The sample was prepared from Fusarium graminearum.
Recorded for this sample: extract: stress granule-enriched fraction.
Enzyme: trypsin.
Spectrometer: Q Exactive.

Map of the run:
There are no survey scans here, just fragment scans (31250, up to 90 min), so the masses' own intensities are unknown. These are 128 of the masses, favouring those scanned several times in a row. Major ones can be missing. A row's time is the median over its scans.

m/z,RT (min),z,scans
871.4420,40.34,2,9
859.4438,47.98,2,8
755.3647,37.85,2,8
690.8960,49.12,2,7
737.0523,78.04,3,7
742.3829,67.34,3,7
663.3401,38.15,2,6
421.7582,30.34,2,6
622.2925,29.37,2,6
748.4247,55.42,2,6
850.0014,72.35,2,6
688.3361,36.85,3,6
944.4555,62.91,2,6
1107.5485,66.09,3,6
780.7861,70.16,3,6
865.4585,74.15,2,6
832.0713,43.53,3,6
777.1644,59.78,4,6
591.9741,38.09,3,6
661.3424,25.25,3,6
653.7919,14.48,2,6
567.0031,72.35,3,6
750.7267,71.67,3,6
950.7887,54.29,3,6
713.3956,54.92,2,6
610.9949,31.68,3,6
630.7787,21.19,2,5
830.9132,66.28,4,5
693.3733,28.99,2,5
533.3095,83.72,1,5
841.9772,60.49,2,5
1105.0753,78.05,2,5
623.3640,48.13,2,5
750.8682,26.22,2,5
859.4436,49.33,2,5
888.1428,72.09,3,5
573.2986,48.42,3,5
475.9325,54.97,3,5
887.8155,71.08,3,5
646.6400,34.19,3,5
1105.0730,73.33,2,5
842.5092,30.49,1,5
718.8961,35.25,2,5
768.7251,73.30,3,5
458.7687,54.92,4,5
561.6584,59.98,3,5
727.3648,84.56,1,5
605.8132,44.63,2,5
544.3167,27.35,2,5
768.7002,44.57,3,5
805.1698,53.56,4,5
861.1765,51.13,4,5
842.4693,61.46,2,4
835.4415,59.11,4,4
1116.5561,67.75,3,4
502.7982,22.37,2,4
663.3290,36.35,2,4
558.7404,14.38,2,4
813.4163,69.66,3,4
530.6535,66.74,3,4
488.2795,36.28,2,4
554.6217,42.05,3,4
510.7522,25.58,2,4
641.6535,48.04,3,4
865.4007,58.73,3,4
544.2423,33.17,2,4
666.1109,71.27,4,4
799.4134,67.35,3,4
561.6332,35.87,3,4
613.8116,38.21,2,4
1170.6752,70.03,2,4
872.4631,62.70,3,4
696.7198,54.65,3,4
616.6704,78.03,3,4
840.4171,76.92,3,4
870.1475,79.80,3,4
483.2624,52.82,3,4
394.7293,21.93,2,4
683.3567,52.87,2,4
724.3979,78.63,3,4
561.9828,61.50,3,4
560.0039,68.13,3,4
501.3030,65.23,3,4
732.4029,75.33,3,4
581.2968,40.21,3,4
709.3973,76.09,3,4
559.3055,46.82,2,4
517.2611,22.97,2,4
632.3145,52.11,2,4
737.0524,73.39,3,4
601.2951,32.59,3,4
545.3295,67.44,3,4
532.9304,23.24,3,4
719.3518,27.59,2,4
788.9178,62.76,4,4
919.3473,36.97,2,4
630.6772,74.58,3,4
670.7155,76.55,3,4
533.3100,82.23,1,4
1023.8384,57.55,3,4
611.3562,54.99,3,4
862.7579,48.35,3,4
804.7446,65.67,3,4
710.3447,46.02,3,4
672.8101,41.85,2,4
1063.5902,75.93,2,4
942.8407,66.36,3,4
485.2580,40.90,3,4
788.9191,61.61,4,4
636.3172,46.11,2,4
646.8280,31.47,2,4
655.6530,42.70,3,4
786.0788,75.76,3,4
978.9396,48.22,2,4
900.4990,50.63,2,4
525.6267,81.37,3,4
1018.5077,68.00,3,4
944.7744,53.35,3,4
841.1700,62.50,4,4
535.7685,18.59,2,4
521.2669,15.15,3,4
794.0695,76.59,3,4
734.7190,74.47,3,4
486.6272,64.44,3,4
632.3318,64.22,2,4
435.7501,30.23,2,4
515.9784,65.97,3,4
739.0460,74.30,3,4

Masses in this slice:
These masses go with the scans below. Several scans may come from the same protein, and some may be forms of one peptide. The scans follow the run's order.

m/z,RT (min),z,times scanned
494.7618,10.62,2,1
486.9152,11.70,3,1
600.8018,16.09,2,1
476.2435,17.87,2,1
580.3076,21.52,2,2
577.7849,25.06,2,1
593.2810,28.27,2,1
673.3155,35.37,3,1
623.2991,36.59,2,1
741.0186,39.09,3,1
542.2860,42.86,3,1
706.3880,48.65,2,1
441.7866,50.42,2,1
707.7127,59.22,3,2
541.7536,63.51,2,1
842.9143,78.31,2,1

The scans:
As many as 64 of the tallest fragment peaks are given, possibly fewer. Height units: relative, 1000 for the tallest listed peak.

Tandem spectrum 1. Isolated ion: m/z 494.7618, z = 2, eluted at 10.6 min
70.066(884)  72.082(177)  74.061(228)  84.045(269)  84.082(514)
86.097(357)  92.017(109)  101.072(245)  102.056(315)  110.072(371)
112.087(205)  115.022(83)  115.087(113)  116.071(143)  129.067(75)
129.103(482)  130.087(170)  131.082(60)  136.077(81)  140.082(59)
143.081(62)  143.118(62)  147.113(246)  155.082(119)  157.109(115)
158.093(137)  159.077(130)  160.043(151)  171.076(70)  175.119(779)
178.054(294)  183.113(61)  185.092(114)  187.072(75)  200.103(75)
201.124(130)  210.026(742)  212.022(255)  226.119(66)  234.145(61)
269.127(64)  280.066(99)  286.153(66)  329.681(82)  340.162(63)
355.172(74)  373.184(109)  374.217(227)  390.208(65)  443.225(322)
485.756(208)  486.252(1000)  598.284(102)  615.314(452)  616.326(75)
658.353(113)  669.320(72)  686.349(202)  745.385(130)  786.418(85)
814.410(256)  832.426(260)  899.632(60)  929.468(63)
Sequence: RSEIEAQR
Certainty: almost certain, 99%
Source protein: Pre-mRNA-splicing factor 18 (FUG_LOCUS477614, A0A2H3H0U6, Gibberella zeae)
Explained peaks:
70.066(884) [n/a]  72.082(177) [n/a]  74.061(228) [n/a]  84.045(269) [E-H2O immonium]  84.082(514) [n/a]
86.097(357) [L/I immonium]  92.017(109) [n/a]  101.072(245) [Q immonium]  102.056(315) [E immonium]  110.072(371) [n/a]
112.087(205) [R-NH3 immonium]  115.022(83) [n/a]  115.087(113) [n/a]  116.071(143) [n/a]  129.067(75) [n/a]
129.103(482) [n/a]  130.087(170) [n/a]  131.082(60) [n/a]  136.077(81) [n/a]  140.082(59) [n/a]
143.081(62) [n/a]  143.118(62) [n/a]  147.113(246) [n/a]  155.082(119) [n/a]  157.109(115) [y1-H2O]
158.093(137) [y1-NH3]  159.077(130) [n/a]  160.043(151) [n/a]  171.076(70) [n/a]  175.119(779) [y1]
178.054(294) [n/a]  183.113(61) [n/a]  185.092(114) [n/a]  187.072(75) [n/a]  200.103(75) [n/a]
201.124(130) [n/a]  210.026(742) [n/a]  212.022(255) [n/a]  226.119(66) [n/a]  234.145(61) [n/a]
269.127(64) [n/a]  280.066(99) [n/a]  286.153(66) [y2-NH3]  329.681(82) [n/a]  340.162(63) [n/a]
355.172(74) [b3-H2O]  373.184(109) [b3]  374.217(227) [y3]  390.208(65) [n/a]  443.225(322) [n/a]
485.756(208) [parent-H2O 2+]  486.252(1000) [parent-NH3 2+]  598.284(102) [b5-NH3]  615.314(452) [b5]  616.326(75) [n/a]
658.353(113) [a6]  669.320(72) [b6-NH3]  686.349(202) [b6]  745.385(130) [y6]  786.418(85) [a7]
814.410(256) [b7]  832.426(260) [y7]  899.632(60) [n/a]  929.468(63) [n/a]

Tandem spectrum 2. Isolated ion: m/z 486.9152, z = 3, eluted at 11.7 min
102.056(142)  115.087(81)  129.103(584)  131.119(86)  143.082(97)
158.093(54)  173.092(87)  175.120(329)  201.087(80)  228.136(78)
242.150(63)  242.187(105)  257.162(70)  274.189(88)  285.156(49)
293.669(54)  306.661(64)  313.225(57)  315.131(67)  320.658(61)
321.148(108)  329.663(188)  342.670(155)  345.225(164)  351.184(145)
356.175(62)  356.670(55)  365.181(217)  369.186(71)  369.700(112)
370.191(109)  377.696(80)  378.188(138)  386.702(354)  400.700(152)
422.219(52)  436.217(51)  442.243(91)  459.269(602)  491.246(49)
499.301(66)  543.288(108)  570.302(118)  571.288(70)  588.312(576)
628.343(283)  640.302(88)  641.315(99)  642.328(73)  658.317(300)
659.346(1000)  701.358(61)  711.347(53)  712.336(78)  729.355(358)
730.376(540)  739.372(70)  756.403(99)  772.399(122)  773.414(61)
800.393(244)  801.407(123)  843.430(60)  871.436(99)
Sequence: KREEDAAAENAVR
Certainty: almost certain, 99%
Source protein: Pre-mRNA-splicing factor 18 (FUG_LOCUS477614, A0A2H3H0U6, Gibberella zeae)
Explained peaks:
102.056(142) [E immonium]  115.087(81) [internal AA-CO]  129.103(584) [n/a]  131.119(86) [n/a]  143.082(97) [internal AA]
158.093(54) [y1-NH3]  173.092(87) [internal AE-CO]  175.120(329) [y1]  201.087(80) [internal AE]  228.136(78) [n/a]
242.150(63) [n/a]  242.187(105) [n/a]  257.162(70) [y2-NH3]  274.189(88) [y2]  285.156(49) [internal NAV]
293.669(54) [n/a]  306.661(64) [n/a]  313.225(57) [n/a]  315.131(67) [internal AEN]  320.658(61) [b5-H2O 2+]
321.148(108) [b5-NH3 2+]  329.663(188) [b5 2+]  342.670(155) [n/a]  345.225(164) [y3]  351.184(145) [n/a]
356.175(62) [b6-H2O 2+]  356.670(55) [b6-NH3 2+]  365.181(217) [b6 2+]  369.186(71) [n/a]  369.700(112) [n/a]
370.191(109) [n/a]  377.696(80) [n/a]  378.188(138) [n/a]  386.702(354) [n/a]  400.700(152) [b7 2+]
422.219(52) [n/a]  436.217(51) [b8 2+]  442.243(91) [y4-NH3]  459.269(602) [y4]  491.246(49) [n/a]
499.301(66) [n/a]  543.288(108) [b4]  570.302(118) [y5-H2O]  571.288(70) [y5-NH3]  588.312(576) [y5]
628.343(283) [n/a]  640.302(88) [b5-H2O]  641.315(99) [n/a]  642.328(73) [y6-NH3]  658.317(300) [b5]
659.346(1000) [y6]  701.358(61) [a6]  711.347(53) [b6-H2O]  712.336(78) [b6-NH3]  729.355(358) [b6]
730.376(540) [n/a]  739.372(70) [n/a]  756.403(99) [n/a]  772.399(122) [a7]  773.414(61) [n/a]
800.393(244) [b7]  801.407(123) [n/a]  843.430(60) [a8]  871.436(99) [b8]

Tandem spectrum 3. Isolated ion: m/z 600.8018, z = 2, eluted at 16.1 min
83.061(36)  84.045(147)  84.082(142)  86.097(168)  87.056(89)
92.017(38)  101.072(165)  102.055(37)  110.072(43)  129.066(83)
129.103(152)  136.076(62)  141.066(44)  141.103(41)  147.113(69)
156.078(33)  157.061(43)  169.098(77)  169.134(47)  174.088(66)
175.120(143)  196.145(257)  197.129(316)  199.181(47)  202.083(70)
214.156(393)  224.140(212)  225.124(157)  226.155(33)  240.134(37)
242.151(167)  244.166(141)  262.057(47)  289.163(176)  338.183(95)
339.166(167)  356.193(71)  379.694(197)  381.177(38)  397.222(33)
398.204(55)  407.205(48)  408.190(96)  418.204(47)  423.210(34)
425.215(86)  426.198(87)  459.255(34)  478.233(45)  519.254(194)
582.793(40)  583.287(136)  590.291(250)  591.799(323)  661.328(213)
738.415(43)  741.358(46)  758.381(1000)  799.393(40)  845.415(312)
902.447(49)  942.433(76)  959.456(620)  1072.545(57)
Sequence: QLNSPAATENR
Certainty: almost certain, 99%
Source protein: S-adenosylmethionine-dependent methyltransferase-like protein (FUG_LOCUS465459, A0A679PA81, Gibberella zeae)
Explained peaks:
83.061(36) [n/a]  84.045(147) [E-H2O immonium]  84.082(142) [n/a]  86.097(168) [L/I immonium]  87.056(89) [N immonium]
92.017(38) [n/a]  101.072(165) [a1]  102.055(37) [E immonium]  110.072(43) [n/a]  129.066(83) [n/a]
129.103(152) [n/a]  136.076(62) [n/a]  141.066(44) [n/a]  141.103(41) [internal PA-CO]  147.113(69) [n/a]
156.078(33) [n/a]  157.061(43) [n/a]  169.098(77) [internal PA]  169.134(47) [n/a]  174.088(66) [internal NS-CO]
175.120(143) [y1]  196.145(257) [n/a]  197.129(316) [n/a]  199.181(47) [n/a]  202.083(70) [internal NS]
214.156(393) [a2]  224.140(212) [b2-H2O]  225.124(157) [b2-NH3]  226.155(33) [n/a]  240.134(37) [internal PAA]
242.151(167) [b2]  244.166(141) [n/a]  262.057(47) [n/a]  289.163(176) [y2]  338.183(95) [b3-H2O]
339.166(167) [b3-NH3]  356.193(71) [b3]  379.694(197) [y7 2+]  381.177(38) [n/a]  397.222(33) [n/a]
398.204(55) [n/a]  407.205(48) [n/a]  408.190(96) [n/a]  418.204(47) [y3]  423.210(34) [y8 2+]
425.215(86) [b4-H2O]  426.198(87) [b4-NH3]  459.255(34) [n/a]  478.233(45) [n/a]  519.254(194) [y4]
582.793(40) [n/a]  583.287(136) [n/a]  590.291(250) [y5]  591.799(323) [parent-H2O 2+]  661.328(213) [y6]
738.415(43) [n/a]  741.358(46) [y7-NH3]  758.381(1000) [y7]  799.393(40) [n/a]  845.415(312) [y8]
902.447(49) [n/a]  942.433(76) [y9-NH3]  959.456(620) [y9]  1072.545(57) [y10]

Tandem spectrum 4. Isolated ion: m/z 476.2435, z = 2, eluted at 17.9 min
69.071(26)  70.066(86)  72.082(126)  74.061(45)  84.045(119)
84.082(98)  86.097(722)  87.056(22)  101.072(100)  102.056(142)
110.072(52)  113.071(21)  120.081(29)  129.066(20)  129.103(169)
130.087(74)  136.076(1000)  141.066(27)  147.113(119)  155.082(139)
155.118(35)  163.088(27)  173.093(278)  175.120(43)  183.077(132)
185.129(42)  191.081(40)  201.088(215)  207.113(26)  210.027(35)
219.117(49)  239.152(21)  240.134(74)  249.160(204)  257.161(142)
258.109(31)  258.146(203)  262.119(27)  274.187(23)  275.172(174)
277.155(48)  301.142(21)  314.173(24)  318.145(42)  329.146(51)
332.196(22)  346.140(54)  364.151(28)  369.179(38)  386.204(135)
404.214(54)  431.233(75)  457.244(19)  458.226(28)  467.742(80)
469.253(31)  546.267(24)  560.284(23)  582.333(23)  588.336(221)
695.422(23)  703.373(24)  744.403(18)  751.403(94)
Sequence: EAYIAEQK
Certainty: almost certain, 99%
Source protein: Pre-mRNA-splicing factor 18 (FUG_LOCUS477614, A0A2H3H0U6, Gibberella zeae)
Explained peaks:
69.071(26) [n/a]  70.066(86) [n/a]  72.082(126) [n/a]  74.061(45) [n/a]  84.045(119) [E-H2O immonium]
84.082(98) [K-NH3 immonium]  86.097(722) [L/I immonium]  87.056(22) [n/a]  101.072(100) [Q immonium]  102.056(142) [a1]
110.072(52) [n/a]  113.071(21) [n/a]  120.081(29) [n/a]  129.066(20) [n/a]  129.103(169) [y1-H2O]
130.087(74) [y1-NH3]  136.076(1000) [Y immonium]  141.066(27) [n/a]  147.113(119) [y1]  155.082(139) [n/a]
155.118(35) [n/a]  163.088(27) [n/a]  173.093(278) [a2]  175.120(43) [n/a]  183.077(132) [b2-H2O]
185.129(42) [internal IA]  191.081(40) [n/a]  201.088(215) [b2]  207.113(26) [n/a]  210.027(35) [n/a]
219.117(49) [n/a]  239.152(21) [n/a]  240.134(74) [n/a]  249.160(204) [internal YI-CO]  257.161(142) [y2-H2O]
258.109(31) [internal EQ]  258.146(203) [y2-NH3]  262.119(27) [n/a]  274.187(23) [n/a]  275.172(174) [y2]
277.155(48) [internal YI]  301.142(21) [n/a]  314.173(24) [internal IAE]  318.145(42) [n/a]  329.146(51) [internal AEQ]
332.196(22) [n/a]  346.140(54) [b3-H2O]  364.151(28) [b3]  369.179(38) [n/a]  386.204(135) [y3-H2O]
404.214(54) [y3]  431.233(75) [n/a]  457.244(19) [y4-H2O]  458.226(28) [y4-NH3]  467.742(80) [n/a]
469.253(31) [n/a]  546.267(24) [n/a]  560.284(23) [n/a]  582.333(23) [n/a]  588.336(221) [y5]
695.422(23) [n/a]  703.373(24) [n/a]  744.403(18) [n/a]  751.403(94) [y6]

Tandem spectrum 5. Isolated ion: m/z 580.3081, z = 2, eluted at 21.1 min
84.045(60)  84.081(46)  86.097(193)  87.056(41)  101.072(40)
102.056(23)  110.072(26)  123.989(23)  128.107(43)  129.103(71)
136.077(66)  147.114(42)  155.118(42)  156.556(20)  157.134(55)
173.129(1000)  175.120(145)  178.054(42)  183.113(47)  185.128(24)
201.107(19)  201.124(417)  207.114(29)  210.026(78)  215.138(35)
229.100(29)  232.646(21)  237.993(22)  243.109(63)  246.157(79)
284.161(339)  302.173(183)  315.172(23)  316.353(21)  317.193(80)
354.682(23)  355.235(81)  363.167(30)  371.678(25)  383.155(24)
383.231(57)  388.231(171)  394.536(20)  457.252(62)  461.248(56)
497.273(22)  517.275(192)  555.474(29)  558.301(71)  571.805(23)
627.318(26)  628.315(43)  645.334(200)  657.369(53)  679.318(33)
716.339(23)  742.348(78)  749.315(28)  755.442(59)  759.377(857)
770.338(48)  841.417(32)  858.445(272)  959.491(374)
Sequence: SLTVNQEAAAR
Certainty: almost certain, 99%
Source protein: Exosome complex protein (FUG_LOCUS251733, A0A679P1T7, Gibberella zeae)
Explained peaks:
84.045(60) [E-H2O immonium]  84.081(46) [n/a]  86.097(193) [L/I immonium]  87.056(41) [N immonium]  101.072(40) [Q immonium]
102.056(23) [E immonium]  110.072(26) [n/a]  123.989(23) [n/a]  128.107(43) [n/a]  129.103(71) [n/a]
136.077(66) [n/a]  147.114(42) [n/a]  155.118(42) [n/a]  156.556(20) [n/a]  157.134(55) [n/a]
173.129(1000) [a2]  175.120(145) [y1]  178.054(42) [n/a]  183.113(47) [b2-H2O]  185.128(24) [n/a]
201.107(19) [n/a]  201.124(417) [b2]  207.114(29) [n/a]  210.026(78) [n/a]  215.138(35) [internal LT]
229.100(29) [n/a]  232.646(21) [n/a]  237.993(22) [n/a]  243.109(63) [internal NQ]  246.157(79) [y2]
284.161(339) [b3-H2O]  302.173(183) [b3]  315.172(23) [n/a]  316.353(21) [n/a]  317.193(80) [y3]
354.682(23) [n/a]  355.235(81) [n/a]  363.167(30) [n/a]  371.678(25) [y7-NH3 2+]  383.155(24) [n/a]
383.231(57) [b4-H2O]  388.231(171) [y4]  394.536(20) [n/a]  457.252(62) [n/a]  461.248(56) [n/a]
497.273(22) [b5-H2O]  517.275(192) [y5]  555.474(29) [n/a]  558.301(71) [n/a]  571.805(23) [n/a]
627.318(26) [y6-H2O]  628.315(43) [n/a]  645.334(200) [y6]  657.369(53) [n/a]  679.318(33) [n/a]
716.339(23) [n/a]  742.348(78) [y7-NH3]  749.315(28) [n/a]  755.442(59) [n/a]  759.377(857) [y7]
770.338(48) [n/a]  841.417(32) [y8-NH3]  858.445(272) [y8]  959.491(374) [y9]

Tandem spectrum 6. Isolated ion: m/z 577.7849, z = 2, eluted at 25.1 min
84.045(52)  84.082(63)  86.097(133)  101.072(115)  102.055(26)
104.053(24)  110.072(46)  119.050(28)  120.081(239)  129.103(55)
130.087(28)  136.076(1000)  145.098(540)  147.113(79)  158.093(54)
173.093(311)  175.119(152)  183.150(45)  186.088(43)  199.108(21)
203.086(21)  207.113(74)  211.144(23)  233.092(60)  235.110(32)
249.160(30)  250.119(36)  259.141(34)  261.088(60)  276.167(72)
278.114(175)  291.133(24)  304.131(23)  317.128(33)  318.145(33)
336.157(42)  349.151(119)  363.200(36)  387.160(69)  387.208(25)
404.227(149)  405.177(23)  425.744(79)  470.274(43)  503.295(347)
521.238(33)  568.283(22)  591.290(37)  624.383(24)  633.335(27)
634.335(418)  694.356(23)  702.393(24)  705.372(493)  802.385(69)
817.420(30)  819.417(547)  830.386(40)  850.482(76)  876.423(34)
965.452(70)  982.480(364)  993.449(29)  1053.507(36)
Sequence: TAYNAMVQTR
Certainty: almost certain, 99%
Source protein: Pre-mRNA-splicing factor 18 (FUG_LOCUS477614, A0A2H3H0U6, Gibberella zeae)
Explained peaks:
84.045(52) [Q-NH3 immonium]  84.082(63) [n/a]  86.097(133) [n/a]  101.072(115) [Q immonium]  102.055(26) [n/a]
104.053(24) [M immonium]  110.072(46) [n/a]  119.050(28) [n/a]  120.081(239) [n/a]  129.103(55) [n/a]
130.087(28) [n/a]  136.076(1000) [Y immonium]  145.098(540) [a2]  147.113(79) [n/a]  158.093(54) [y1-NH3]
173.093(311) [b2]  175.119(152) [y1]  183.150(45) [n/a]  186.088(43) [internal NA]  199.108(21) [n/a]
203.086(21) [internal AM]  207.113(74) [internal AY-CO]  211.144(23) [n/a]  233.092(60) [n/a]  235.110(32) [internal AY]
249.160(30) [n/a]  250.119(36) [internal YN-CO]  259.141(34) [y2-NH3]  261.088(60) [n/a]  276.167(72) [y2]
278.114(175) [internal YN]  291.133(24) [n/a]  304.131(23) [n/a]  317.128(33) [internal NAM]  318.145(33) [b3-H2O]
336.157(42) [b3]  349.151(119) [internal AYN]  363.200(36) [n/a]  387.160(69) [n/a]  387.208(25) [n/a]
404.227(149) [y3]  405.177(23) [n/a]  425.744(79) [n/a]  470.274(43) [n/a]  503.295(347) [y4]
521.238(33) [b5]  568.283(22) [n/a]  591.290(37) [n/a]  624.383(24) [n/a]  633.335(27) [n/a]
634.335(418) [y5]  694.356(23) [n/a]  702.393(24) [n/a]  705.372(493) [y6]  802.385(69) [y7-NH3]
817.420(30) [n/a]  819.417(547) [y7]  830.386(40) [n/a]  850.482(76) [n/a]  876.423(34) [n/a]
965.452(70) [y8-NH3]  982.480(364) [y8]  993.449(29) [n/a]  1053.507(36) [n/a]

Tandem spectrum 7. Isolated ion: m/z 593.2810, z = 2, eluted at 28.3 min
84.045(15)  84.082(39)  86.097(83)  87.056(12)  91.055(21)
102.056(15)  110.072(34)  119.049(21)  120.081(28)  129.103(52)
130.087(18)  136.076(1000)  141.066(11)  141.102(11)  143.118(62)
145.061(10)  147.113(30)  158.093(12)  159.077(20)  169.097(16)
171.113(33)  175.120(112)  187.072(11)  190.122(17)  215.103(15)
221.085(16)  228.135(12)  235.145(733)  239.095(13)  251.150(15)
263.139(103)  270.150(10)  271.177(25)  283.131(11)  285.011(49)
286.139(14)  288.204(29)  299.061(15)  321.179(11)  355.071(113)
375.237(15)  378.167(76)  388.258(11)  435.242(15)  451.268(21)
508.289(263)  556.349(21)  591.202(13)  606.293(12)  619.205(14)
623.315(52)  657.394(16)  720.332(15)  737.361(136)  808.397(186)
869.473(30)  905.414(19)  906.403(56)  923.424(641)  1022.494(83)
Sequence: YVDANDGYLR
Certainty: almost certain, 99%
Source protein: Pre-mRNA-splicing factor 18 (FUG_LOCUS477614, A0A2H3H0U6, Gibberella zeae)
Explained peaks:
84.045(15) [n/a]  84.082(39) [n/a]  86.097(83) [L/I immonium]  87.056(12) [N immonium]  91.055(21) [n/a]
102.056(15) [n/a]  110.072(34) [n/a]  119.049(21) [n/a]  120.081(28) [n/a]  129.103(52) [n/a]
130.087(18) [n/a]  136.076(1000) [Y immonium]  141.066(11) [n/a]  141.102(11) [n/a]  143.118(62) [n/a]
145.061(10) [n/a]  147.113(30) [n/a]  158.093(12) [y1-NH3]  159.077(20) [internal DA-CO]  169.097(16) [n/a]
171.113(33) [n/a]  175.120(112) [y1]  187.072(11) [internal DA]  190.122(17) [n/a]  215.103(15) [internal VD]
221.085(16) [n/a]  228.135(12) [n/a]  235.145(733) [a2]  239.095(13) [n/a]  251.150(15) [n/a]
263.139(103) [b2]  270.150(10) [n/a]  271.177(25) [y2-NH3]  283.131(11) [n/a]  285.011(49) [n/a]
286.139(14) [internal VDA]  288.204(29) [y2]  299.061(15) [n/a]  321.179(11) [n/a]  355.071(113) [n/a]
375.237(15) [n/a]  378.167(76) [b3]  388.258(11) [n/a]  435.242(15) [n/a]  451.268(21) [y3]
508.289(263) [y4]  556.349(21) [n/a]  591.202(13) [n/a]  606.293(12) [y5-NH3]  619.205(14) [n/a]
623.315(52) [y5]  657.394(16) [n/a]  720.332(15) [y6-NH3]  737.361(136) [y6]  808.397(186) [y7]
869.473(30) [n/a]  905.414(19) [y8-H2O]  906.403(56) [y8-NH3]  923.424(641) [y8]  1022.494(83) [y9]

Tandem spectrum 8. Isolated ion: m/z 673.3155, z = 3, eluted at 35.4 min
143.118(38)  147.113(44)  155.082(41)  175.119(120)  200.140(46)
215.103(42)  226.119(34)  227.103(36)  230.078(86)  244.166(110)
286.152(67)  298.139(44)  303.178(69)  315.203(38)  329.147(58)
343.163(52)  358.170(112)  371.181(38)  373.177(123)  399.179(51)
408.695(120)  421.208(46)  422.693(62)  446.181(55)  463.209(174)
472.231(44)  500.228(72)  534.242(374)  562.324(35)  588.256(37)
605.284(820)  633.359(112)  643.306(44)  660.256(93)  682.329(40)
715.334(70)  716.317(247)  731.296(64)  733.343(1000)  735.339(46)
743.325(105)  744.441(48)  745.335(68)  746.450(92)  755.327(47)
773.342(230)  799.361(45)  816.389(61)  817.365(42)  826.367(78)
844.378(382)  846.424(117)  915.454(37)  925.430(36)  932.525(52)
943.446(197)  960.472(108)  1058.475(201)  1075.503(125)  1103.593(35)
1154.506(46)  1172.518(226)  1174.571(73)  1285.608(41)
Sequence: GFGHTC[Carbamidomethyl]IAVDNIQAAC[Carbamidomethyl]QR
Certainty: almost certain, 99%
Source protein: lactoylglutathione lyase (FUG_LOCUS188005, A0A2H3G366, Gibberella zeae)
Explained peaks:
143.118(38) [n/a]  147.113(44) [n/a]  155.082(41) [n/a]  175.119(120) [y1]  200.140(46) [n/a]
215.103(42) [internal VD]  226.119(34) [n/a]  227.103(36) [n/a]  230.078(86) [internal DN]  244.166(110) [n/a]
286.152(67) [y2-NH3]  298.139(44) [n/a]  303.178(69) [y2]  315.203(38) [n/a]  329.147(58) [internal VDN]
343.163(52) [internal DNI]  358.170(112) [n/a]  371.181(38) [a4]  373.177(123) [n/a]  399.179(51) [b4]
408.695(120) [n/a]  421.208(46) [n/a]  422.693(62) [b8 2+]  446.181(55) [y3-NH3]  463.209(174) [y3]
472.231(44) [b9 2+]  500.228(72) [b5]  534.242(374) [y4]  562.324(35) [n/a]  588.256(37) [y5-NH3]
605.284(820) [y5]  633.359(112) [n/a]  643.306(44) [b12 2+]  660.256(93) [b6]  682.329(40) [n/a]
715.334(70) [n/a]  716.317(247) [y6-NH3]  731.296(64) [n/a]  733.343(1000) [y6]  735.339(46) [n/a]
743.325(105) [n/a]  744.441(48) [n/a]  745.335(68) [n/a]  746.450(92) [n/a]  755.327(47) [b7-H2O]
773.342(230) [b7]  799.361(45) [n/a]  816.389(61) [a8]  817.365(42) [n/a]  826.367(78) [b8-H2O]
844.378(382) [b8]  846.424(117) [y7]  915.454(37) [a9]  925.430(36) [b9-H2O]  932.525(52) [n/a]
943.446(197) [b9]  960.472(108) [y8]  1058.475(201) [b10]  1075.503(125) [y9]  1103.593(35) [n/a]
1154.506(46) [b11-H2O]  1172.518(226) [b11]  1174.571(73) [y10]  1285.608(41) [b12]

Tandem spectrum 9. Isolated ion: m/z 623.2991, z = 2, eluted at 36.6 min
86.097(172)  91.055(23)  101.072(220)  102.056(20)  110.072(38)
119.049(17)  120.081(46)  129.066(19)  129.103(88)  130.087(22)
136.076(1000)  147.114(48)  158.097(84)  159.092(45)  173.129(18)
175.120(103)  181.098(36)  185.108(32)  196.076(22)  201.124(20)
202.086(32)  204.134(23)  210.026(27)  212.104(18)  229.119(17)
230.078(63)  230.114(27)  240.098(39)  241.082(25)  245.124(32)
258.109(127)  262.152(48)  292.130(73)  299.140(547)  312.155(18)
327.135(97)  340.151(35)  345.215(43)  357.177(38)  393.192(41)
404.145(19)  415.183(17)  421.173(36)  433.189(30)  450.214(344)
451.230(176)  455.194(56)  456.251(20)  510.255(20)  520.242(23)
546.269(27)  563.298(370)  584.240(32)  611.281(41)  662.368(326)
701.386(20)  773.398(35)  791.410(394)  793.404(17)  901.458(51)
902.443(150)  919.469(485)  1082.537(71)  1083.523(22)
Sequence: YYQEVLGMSR
Certainty: almost certain, 99%
Source protein: lactoylglutathione lyase (FUG_LOCUS188005, A0A2H3G366, Gibberella zeae)
Explained peaks:
86.097(172) [L/I immonium]  91.055(23) [n/a]  101.072(220) [Q immonium]  102.056(20) [E immonium]  110.072(38) [n/a]
119.049(17) [n/a]  120.081(46) [n/a]  129.066(19) [n/a]  129.103(88) [n/a]  130.087(22) [n/a]
136.076(1000) [Y immonium]  147.114(48) [n/a]  158.097(84) [n/a]  159.092(45) [n/a]  173.129(18) [n/a]
175.120(103) [y1]  181.098(36) [n/a]  185.108(32) [n/a]  196.076(22) [n/a]  201.124(20) [internal EV-CO]
202.086(32) [n/a]  204.134(23) [n/a]  210.026(27) [n/a]  212.104(18) [n/a]  229.119(17) [internal EV]
230.078(63) [n/a]  230.114(27) [internal QE-CO]  240.098(39) [internal QE-H2O]  241.082(25) [n/a]  245.124(32) [y2-NH3]
258.109(127) [internal QE]  262.152(48) [y2]  292.130(73) [internal YQ]  299.140(547) [a2]  312.155(18) [n/a]
327.135(97) [b2]  340.151(35) [n/a]  345.215(43) [n/a]  357.177(38) [internal QEV]  393.192(41) [y3]
404.145(19) [n/a]  415.183(17) [n/a]  421.173(36) [internal YQE]  433.189(30) [y4-NH3]  450.214(344) [y4]
451.230(176) [y8-H2O 2+]  455.194(56) [b3]  456.251(20) [n/a]  510.255(20) [n/a]  520.242(23) [internal YQEV]
546.269(27) [y5-NH3]  563.298(370) [y5]  584.240(32) [b4]  611.281(41) [n/a]  662.368(326) [y6]
701.386(20) [n/a]  773.398(35) [y7-H2O]  791.410(394) [y7]  793.404(17) [n/a]  901.458(51) [y8-H2O]
902.443(150) [y8-NH3]  919.469(485) [y8]  1082.537(71) [y9]  1083.523(22) [n/a]

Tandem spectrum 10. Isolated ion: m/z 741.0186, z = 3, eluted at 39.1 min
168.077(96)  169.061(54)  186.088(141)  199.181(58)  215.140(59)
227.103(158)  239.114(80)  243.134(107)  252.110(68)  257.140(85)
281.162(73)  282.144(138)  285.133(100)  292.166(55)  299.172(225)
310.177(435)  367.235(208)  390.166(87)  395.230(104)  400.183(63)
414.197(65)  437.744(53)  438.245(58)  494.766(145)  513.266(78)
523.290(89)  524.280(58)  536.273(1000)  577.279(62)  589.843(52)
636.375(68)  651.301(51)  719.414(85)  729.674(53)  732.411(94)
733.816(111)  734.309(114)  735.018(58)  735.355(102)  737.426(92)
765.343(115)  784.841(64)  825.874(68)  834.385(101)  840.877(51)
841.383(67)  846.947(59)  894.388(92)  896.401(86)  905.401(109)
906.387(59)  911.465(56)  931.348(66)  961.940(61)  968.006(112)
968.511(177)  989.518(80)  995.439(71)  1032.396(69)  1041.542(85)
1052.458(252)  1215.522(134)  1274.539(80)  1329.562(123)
Sequence: QGLIELTHNYGTENDPEYK
Certainty: almost certain, 99%
Source protein: lactoylglutathione lyase (FUG_LOCUS188005, A0A2H3G366, Gibberella zeae)
Explained peaks:
168.077(96) [b2-H2O]  169.061(54) [b2-NH3]  186.088(141) [b2]  199.181(58) [n/a]  215.140(59) [internal LT]
227.103(158) [internal PE]  239.114(80) [internal TH]  243.134(107) [internal IE]  252.110(68) [internal HN]  257.140(85) [n/a]
281.162(73) [b3-H2O]  282.144(138) [b3-NH3]  285.133(100) [n/a]  292.166(55) [y2-H2O]  299.172(225) [b3]
310.177(435) [y2]  367.235(208) [n/a]  390.166(87) [internal PEY]  395.230(104) [b4-NH3]  400.183(63) [n/a]
414.197(65) [n/a]  437.744(53) [b8-H2O 2+]  438.245(58) [b8-H2O 2+ M+1]  494.766(145) [b9-H2O 2+]  513.266(78) [n/a]
523.290(89) [b5-H2O]  524.280(58) [n/a]  536.273(1000) [y4]  577.279(62) [n/a]  589.843(52) [n/a]
636.375(68) [b6-H2O]  651.301(51) [y5]  719.414(85) [n/a]  729.674(53) [n/a]  732.411(94) [n/a]
733.816(111) [y12 2+]  734.309(114) [n/a]  735.018(58) [parent-H2O 3+]  735.355(102) [parent-H2O 3+ M+1]  737.426(92) [b7-H2O]
765.343(115) [y6]  784.841(64) [n/a]  825.874(68) [n/a]  834.385(101) [b15-H2O 2+]  840.877(51) [y14 2+]
841.383(67) [y14 2+ M+1]  846.947(59) [n/a]  894.388(92) [y7]  896.401(86) [y15-H2O 2+]  905.401(109) [y15 2+]
906.387(59) [n/a]  911.465(56) [n/a]  931.348(66) [n/a]  961.940(61) [y16 2+]  968.006(112) [n/a]
968.511(177) [n/a]  989.518(80) [b9-NH3]  995.439(71) [y8]  1032.396(69) [n/a]  1041.542(85) [n/a]
1052.458(252) [y9]  1215.522(134) [y10]  1274.539(80) [n/a]  1329.562(123) [y11]

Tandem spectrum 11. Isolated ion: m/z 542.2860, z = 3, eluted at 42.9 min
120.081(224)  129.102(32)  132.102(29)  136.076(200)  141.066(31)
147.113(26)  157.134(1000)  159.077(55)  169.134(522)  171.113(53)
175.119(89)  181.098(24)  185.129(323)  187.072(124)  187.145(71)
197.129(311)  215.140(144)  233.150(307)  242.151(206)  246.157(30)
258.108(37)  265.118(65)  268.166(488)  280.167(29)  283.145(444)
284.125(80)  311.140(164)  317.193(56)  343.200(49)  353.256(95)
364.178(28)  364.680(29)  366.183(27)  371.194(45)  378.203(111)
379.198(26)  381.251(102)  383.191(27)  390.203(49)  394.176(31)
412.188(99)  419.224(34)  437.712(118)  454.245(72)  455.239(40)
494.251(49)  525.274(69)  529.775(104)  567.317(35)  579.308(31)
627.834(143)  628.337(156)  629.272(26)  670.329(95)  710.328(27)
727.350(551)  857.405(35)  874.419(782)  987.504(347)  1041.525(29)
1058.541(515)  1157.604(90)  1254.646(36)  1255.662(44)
Sequence: AIGEPVALFGESHAAR
Certainty: almost certain, 99%
Source protein: Pre-mRNA-splicing factor 18 (FUG_LOCUS477614, A0A2H3H0U6, Gibberella zeae)
Explained peaks:
120.081(224) [F immonium]  129.102(32) [n/a]  132.102(29) [n/a]  136.076(200) [n/a]  141.066(31) [n/a]
147.113(26) [n/a]  157.134(1000) [a2]  159.077(55) [internal GE-CO]  169.134(522) [internal PV-CO]  171.113(53) [internal IG]
175.119(89) [y1]  181.098(24) [n/a]  185.129(323) [b2]  187.072(124) [internal GE]  187.145(71) [n/a]
197.129(311) [internal PV]  215.140(144) [n/a]  233.150(307) [n/a]  242.151(206) [b3]  246.157(30) [y2]
258.108(37) [n/a]  265.118(65) [n/a]  268.166(488) [internal PVA]  280.167(29) [n/a]  283.145(444) [n/a]
284.125(80) [internal GEP]  311.140(164) [n/a]  317.193(56) [y3]  343.200(49) [a4]  353.256(95) [n/a]
364.178(28) [y7 2+]  364.680(29) [n/a]  366.183(27) [n/a]  371.194(45) [b4]  378.203(111) [n/a]
379.198(26) [n/a]  381.251(102) [internal PVAL]  383.191(27) [internal GEPV]  390.203(49) [n/a]  394.176(31) [n/a]
412.188(99) [n/a]  419.224(34) [n/a]  437.712(118) [y8 2+]  454.245(72) [n/a]  455.239(40) [n/a]
494.251(49) [y9 2+]  525.274(69) [n/a]  529.775(104) [y10 2+]  567.317(35) [b6]  579.308(31) [y11 2+]
627.834(143) [y12 2+]  628.337(156) [y12 2+ M+1]  629.272(26) [n/a]  670.329(95) [y6]  710.328(27) [y7-NH3]
727.350(551) [y7]  857.405(35) [n/a]  874.419(782) [y8]  987.504(347) [y9]  1041.525(29) [n/a]
1058.541(515) [y10]  1157.604(90) [y11]  1254.646(36) [n/a]  1255.662(44) [n/a]

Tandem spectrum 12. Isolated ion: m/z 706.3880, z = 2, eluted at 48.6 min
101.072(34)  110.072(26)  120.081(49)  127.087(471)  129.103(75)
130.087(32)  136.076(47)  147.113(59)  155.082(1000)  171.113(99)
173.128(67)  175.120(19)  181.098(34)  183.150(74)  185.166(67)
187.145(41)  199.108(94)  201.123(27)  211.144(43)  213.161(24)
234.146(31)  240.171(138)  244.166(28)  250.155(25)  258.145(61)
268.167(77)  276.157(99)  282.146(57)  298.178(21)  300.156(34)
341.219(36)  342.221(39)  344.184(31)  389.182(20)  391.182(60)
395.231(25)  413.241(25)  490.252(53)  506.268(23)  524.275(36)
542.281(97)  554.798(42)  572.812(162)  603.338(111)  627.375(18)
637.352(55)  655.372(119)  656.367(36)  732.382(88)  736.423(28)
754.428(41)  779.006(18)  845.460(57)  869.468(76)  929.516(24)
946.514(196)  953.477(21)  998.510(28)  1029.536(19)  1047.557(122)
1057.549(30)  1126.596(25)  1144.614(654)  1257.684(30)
Sequence: GPIPTTLELVDEK
Certainty: almost certain, 99%
Source protein: Pre-mRNA-splicing factor 18 (FUG_LOCUS477614, A0A2H3H0U6, Gibberella zeae)
Explained peaks:
101.072(34) [n/a]  110.072(26) [n/a]  120.081(49) [n/a]  127.087(471) [a2]  129.103(75) [y1-H2O]
130.087(32) [y1-NH3]  136.076(47) [n/a]  147.113(59) [y1]  155.082(1000) [b2]  171.113(99) [internal PT-CO]
173.128(67) [n/a]  175.120(19) [n/a]  181.098(34) [internal PT-H2O]  183.150(74) [internal PI-CO]  185.166(67) [internal LV-CO]
187.145(41) [n/a]  199.108(94) [internal PT]  201.123(27) [n/a]  211.144(43) [internal PI]  213.161(24) [internal LV]
234.146(31) [n/a]  240.171(138) [a3]  244.166(28) [n/a]  250.155(25) [b3-H2O]  258.145(61) [y2-H2O]
268.167(77) [b3]  276.157(99) [y2]  282.146(57) [internal PTT-H2O]  298.178(21) [n/a]  300.156(34) [internal PTT]
341.219(36) [n/a]  342.221(39) [n/a]  344.184(31) [internal TLE]  389.182(20) [n/a]  391.182(60) [y3]
395.231(25) [n/a]  413.241(25) [internal IPTT]  490.252(53) [y4]  506.268(23) [n/a]  524.275(36) [n/a]
542.281(97) [internal PTTLE]  554.798(42) [n/a]  572.812(162) [y10 2+]  603.338(111) [y5]  627.375(18) [n/a]
637.352(55) [n/a]  655.372(119) [internal PTTLEL]  656.367(36) [n/a]  732.382(88) [y6]  736.423(28) [n/a]
754.428(41) [n/a]  779.006(18) [n/a]  845.460(57) [y7]  869.468(76) [n/a]  929.516(24) [n/a]
946.514(196) [y8]  953.477(21) [n/a]  998.510(28) [n/a]  1029.536(19) [n/a]  1047.557(122) [y9]
1057.549(30) [n/a]  1126.596(25) [y10-H2O]  1144.614(654) [y10]  1257.684(30) [y11]

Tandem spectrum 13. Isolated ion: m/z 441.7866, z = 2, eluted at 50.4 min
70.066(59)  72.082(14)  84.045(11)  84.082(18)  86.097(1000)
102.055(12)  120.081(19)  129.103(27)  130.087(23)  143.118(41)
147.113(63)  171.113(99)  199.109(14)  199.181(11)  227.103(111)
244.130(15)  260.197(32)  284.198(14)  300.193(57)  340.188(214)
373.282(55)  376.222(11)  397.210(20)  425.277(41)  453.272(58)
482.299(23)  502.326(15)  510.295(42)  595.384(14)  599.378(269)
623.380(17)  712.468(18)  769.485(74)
Sequence: LGLPELIK
Certainty: almost certain, 99%
Source protein: Pre-mRNA-splicing factor 18 (FUG_LOCUS477614, A0A2H3H0U6, Gibberella zeae)
Explained peaks:
70.066(59) [P immonium]  72.082(14) [n/a]  84.045(11) [E-H2O immonium]  84.082(18) [K-NH3 immonium]  86.097(1000) [L/I immonium]
102.055(12) [E immonium]  120.081(19) [n/a]  129.103(27) [y1-H2O]  130.087(23) [y1-NH3]  143.118(41) [a2]
147.113(63) [y1]  171.113(99) [b2]  199.109(14) [internal PE-CO]  199.181(11) [n/a]  227.103(111) [internal PE]
244.130(15) [n/a]  260.197(32) [y2]  284.198(14) [b3]  300.193(57) [y5 2+]  340.188(214) [internal LPE]
373.282(55) [y3]  376.222(11) [n/a]  397.210(20) [internal GLPE]  425.277(41) [n/a]  453.272(58) [internal LPEL]
482.299(23) [a5]  502.326(15) [y4]  510.295(42) [b5]  595.384(14) [a6]  599.378(269) [y5]
623.380(17) [b6]  712.468(18) [y6]  769.485(74) [y7]

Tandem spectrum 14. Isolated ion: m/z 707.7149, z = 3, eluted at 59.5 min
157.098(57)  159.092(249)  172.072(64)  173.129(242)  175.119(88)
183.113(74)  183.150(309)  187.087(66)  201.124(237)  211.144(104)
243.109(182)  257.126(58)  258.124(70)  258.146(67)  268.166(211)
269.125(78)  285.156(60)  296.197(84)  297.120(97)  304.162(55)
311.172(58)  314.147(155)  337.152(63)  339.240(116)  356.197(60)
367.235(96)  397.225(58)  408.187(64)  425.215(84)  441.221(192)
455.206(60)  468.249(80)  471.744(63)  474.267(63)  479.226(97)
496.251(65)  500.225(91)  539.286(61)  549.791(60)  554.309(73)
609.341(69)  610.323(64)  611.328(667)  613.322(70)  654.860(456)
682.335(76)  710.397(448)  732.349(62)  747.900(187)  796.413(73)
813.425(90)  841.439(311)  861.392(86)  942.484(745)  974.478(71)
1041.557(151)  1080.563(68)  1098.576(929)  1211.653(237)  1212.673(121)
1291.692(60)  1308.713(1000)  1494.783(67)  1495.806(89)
Sequence: LSIGNAAWPIGVTMVGIHER
Certainty: almost certain, 99%
Source protein: Pre-mRNA-splicing factor 18 (FUG_LOCUS477614, A0A2H3H0U6, Gibberella zeae)
Explained peaks:
157.098(57) [internal GV]  159.092(249) [W immonium]  172.072(64) [internal GN]  173.129(242) [a2]  175.119(88) [y1]
183.113(74) [b2-H2O]  183.150(309) [internal PI-CO]  187.087(66) [n/a]  201.124(237) [b2]  211.144(104) [internal PI]
243.109(182) [internal GNA]  257.126(58) [internal NAA]  258.124(70) [internal AW]  258.146(67) [internal SIG]  268.166(211) [internal PIG]
269.125(78) [n/a]  285.156(60) [internal IGN]  296.197(84) [b3-H2O]  297.120(97) [n/a]  304.162(55) [y2]
311.172(58) [n/a]  314.147(155) [internal GNAA]  337.152(63) [n/a]  339.240(116) [n/a]  356.197(60) [n/a]
367.235(96) [internal PIGV]  397.225(58) [internal WPI]  408.187(64) [n/a]  425.215(84) [n/a]  441.221(192) [y3]
455.206(60) [n/a]  468.249(80) [b5-NH3]  471.744(63) [y8 2+]  474.267(63) [n/a]  479.226(97) [n/a]
496.251(65) [n/a]  500.225(91) [n/a]  539.286(61) [b6-NH3]  549.791(60) [y10 2+]  554.309(73) [y4]
609.341(69) [b7-H2O]  610.323(64) [b7-NH3]  611.328(667) [y5]  613.322(70) [n/a]  654.860(456) [y12 2+]
682.335(76) [n/a]  710.397(448) [y6]  732.349(62) [n/a]  747.900(187) [y13 2+]  796.413(73) [n/a]
813.425(90) [b8]  841.439(311) [y7]  861.392(86) [n/a]  942.484(745) [y8]  974.478(71) [n/a]
1041.557(151) [y9]  1080.563(68) [n/a]  1098.576(929) [y10]  1211.653(237) [y11]  1212.673(121) [n/a]
1291.692(60) [y12-NH3]  1308.713(1000) [y12]  1494.783(67) [y13]  1495.806(89) [n/a]

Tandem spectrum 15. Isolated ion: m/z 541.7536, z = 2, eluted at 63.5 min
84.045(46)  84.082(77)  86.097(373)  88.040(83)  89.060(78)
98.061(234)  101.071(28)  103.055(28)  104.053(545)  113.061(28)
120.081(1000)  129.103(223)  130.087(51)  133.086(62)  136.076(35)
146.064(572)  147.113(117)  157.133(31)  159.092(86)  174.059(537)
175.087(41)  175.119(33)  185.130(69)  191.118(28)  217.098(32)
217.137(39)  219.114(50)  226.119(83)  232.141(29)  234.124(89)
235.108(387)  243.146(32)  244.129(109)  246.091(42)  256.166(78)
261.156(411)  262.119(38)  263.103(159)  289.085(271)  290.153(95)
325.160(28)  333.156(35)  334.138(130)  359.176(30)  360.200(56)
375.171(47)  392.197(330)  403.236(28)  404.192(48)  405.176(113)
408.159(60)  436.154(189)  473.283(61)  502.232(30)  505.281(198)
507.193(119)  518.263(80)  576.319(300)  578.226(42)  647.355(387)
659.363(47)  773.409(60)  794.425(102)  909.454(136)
Sequence: [Acetyl]-MDFAALMNK
Certainty: almost certain, 99%
Source protein: Pre-mRNA-splicing factor 18 (FUG_LOCUS477614, A0A2H3H0U6, Gibberella zeae)
Explained peaks:
84.045(46) [n/a]  84.082(77) [K-NH3 immonium]  86.097(373) [L/I immonium]  88.040(83) [D immonium]  89.060(78) [n/a]
98.061(234) [n/a]  101.071(28) [n/a]  103.055(28) [n/a]  104.053(545) [M immonium]  113.061(28) [n/a]
120.081(1000) [F immonium]  129.103(223) [y1-H2O]  130.087(51) [y1-NH3]  133.086(62) [n/a]  136.076(35) [n/a]
146.064(572) [a1]  147.113(117) [y1]  157.133(31) [internal AL-CO]  159.092(86) [n/a]  174.059(537) [b1]
175.087(41) [n/a]  175.119(33) [n/a]  185.130(69) [internal AL]  191.118(28) [internal FA-CO]  217.098(32) [n/a]
217.137(39) [n/a]  219.114(50) [internal FA]  226.119(83) [n/a]  232.141(29) [n/a]  234.124(89) [n/a]
235.108(387) [internal DF-CO]  243.146(32) [y2-H2O]  244.129(109) [y2-NH3]  246.091(42) [internal MN]  256.166(78) [internal AAL]
261.156(411) [y2]  262.119(38) [n/a]  263.103(159) [internal DF]  289.085(271) [b2]  290.153(95) [internal FAA]
325.160(28) [n/a]  333.156(35) [n/a]  334.138(130) [internal DFA]  359.176(30) [internal LMN]  360.200(56) [n/a]
375.171(47) [y3-NH3]  392.197(330) [y3]  403.236(28) [internal FAAL]  404.192(48) [n/a]  405.176(113) [internal DFAA]
408.159(60) [a3]  436.154(189) [b3]  473.283(61) [n/a]  502.232(30) [n/a]  505.281(198) [y4]
507.193(119) [b4]  518.263(80) [n/a]  576.319(300) [y5]  578.226(42) [b5]  647.355(387) [y6]
659.363(47) [n/a]  773.409(60) [n/a]  794.425(102) [y7]  909.454(136) [y8]
Looks chimeric with: NFAAMQALNWLQGR/3 at m/z 540.61, with y1 175.119, y2 232.141, b2 262.119, b3 333.156, y3 360.200, b4 404.192, y4 473.283, y5 659.363, y6 773.409

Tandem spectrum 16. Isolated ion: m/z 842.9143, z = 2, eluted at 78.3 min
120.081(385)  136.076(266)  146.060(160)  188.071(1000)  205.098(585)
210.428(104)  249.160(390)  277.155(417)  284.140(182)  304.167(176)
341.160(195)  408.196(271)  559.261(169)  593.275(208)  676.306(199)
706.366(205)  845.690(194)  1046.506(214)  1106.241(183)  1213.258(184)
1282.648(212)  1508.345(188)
Sequence: unidentified

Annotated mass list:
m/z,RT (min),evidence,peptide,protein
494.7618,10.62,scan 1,RSEIEAQR,Pre-mRNA-splicing factor 18 (A0A2H3H0U6)
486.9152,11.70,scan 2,KREEDAAAENAVR,Pre-mRNA-splicing factor 18 (A0A2H3H0U6)
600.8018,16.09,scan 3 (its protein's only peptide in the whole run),QLNSPAATENR,S-adenosylmethionine-dependent methyltransferase-like protein (A0A679PA81) (rests on one peptide)
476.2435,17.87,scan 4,EAYIAEQK,Pre-mRNA-splicing factor 18 (A0A2H3H0U6)
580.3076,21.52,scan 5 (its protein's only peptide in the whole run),SLTVNQEAAAR,Exosome complex protein (A0A679P1T7) (rests on one peptide)
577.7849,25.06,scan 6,TAYNAMVQTR,Pre-mRNA-splicing factor 18 (A0A2H3H0U6)
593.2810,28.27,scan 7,YVDANDGYLR,Pre-mRNA-splicing factor 18 (A0A2H3H0U6)
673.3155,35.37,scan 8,GFGHTC[Carbamidomethyl]IAVDNIQAAC[Carbamidomethyl]QR,lactoylglutathione lyase (A0A2H3G366)
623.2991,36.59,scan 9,YYQEVLGMSR,lactoylglutathione lyase (A0A2H3G366)
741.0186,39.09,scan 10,QGLIELTHNYGTENDPEYK,lactoylglutathione lyase (A0A2H3G366)
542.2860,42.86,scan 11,AIGEPVALFGESHAAR,Pre-mRNA-splicing factor 18 (A0A2H3H0U6)
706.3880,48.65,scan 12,GPIPTTLELVDEK,Pre-mRNA-splicing factor 18 (A0A2H3H0U6)
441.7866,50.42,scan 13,LGLPELIK,Pre-mRNA-splicing factor 18 (A0A2H3H0U6)
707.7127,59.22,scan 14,LSIGNAAWPIGVTMVGIHER,Pre-mRNA-splicing factor 18 (A0A2H3H0U6)
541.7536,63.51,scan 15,[Acetyl]-MDFAALMNK,Pre-mRNA-splicing factor 18 (A0A2H3H0U6)
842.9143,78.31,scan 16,no label,-

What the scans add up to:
- Scans 1, 2, 4, 6, 7, 11, 12, 13, 14 and 15: 10 peptides of Pre-mRNA-splicing factor 18 (FUG_LOCUS477614, A0A2H3H0U6, Gibberella zeae). These scans cover residues 1-9, 29-36, 38-45, 60-72, 102-109, 136-151, 165-177, 226-235 and 270-299 of its 347 residues.
- Scans 8, 9 and 10: 3 peptides of lactoylglutathione lyase (FUG_LOCUS188005, A0A2H3G366, Gibberella zeae). These scans cover residues 109-127, 138-155 and 226-235 of its 362 residues.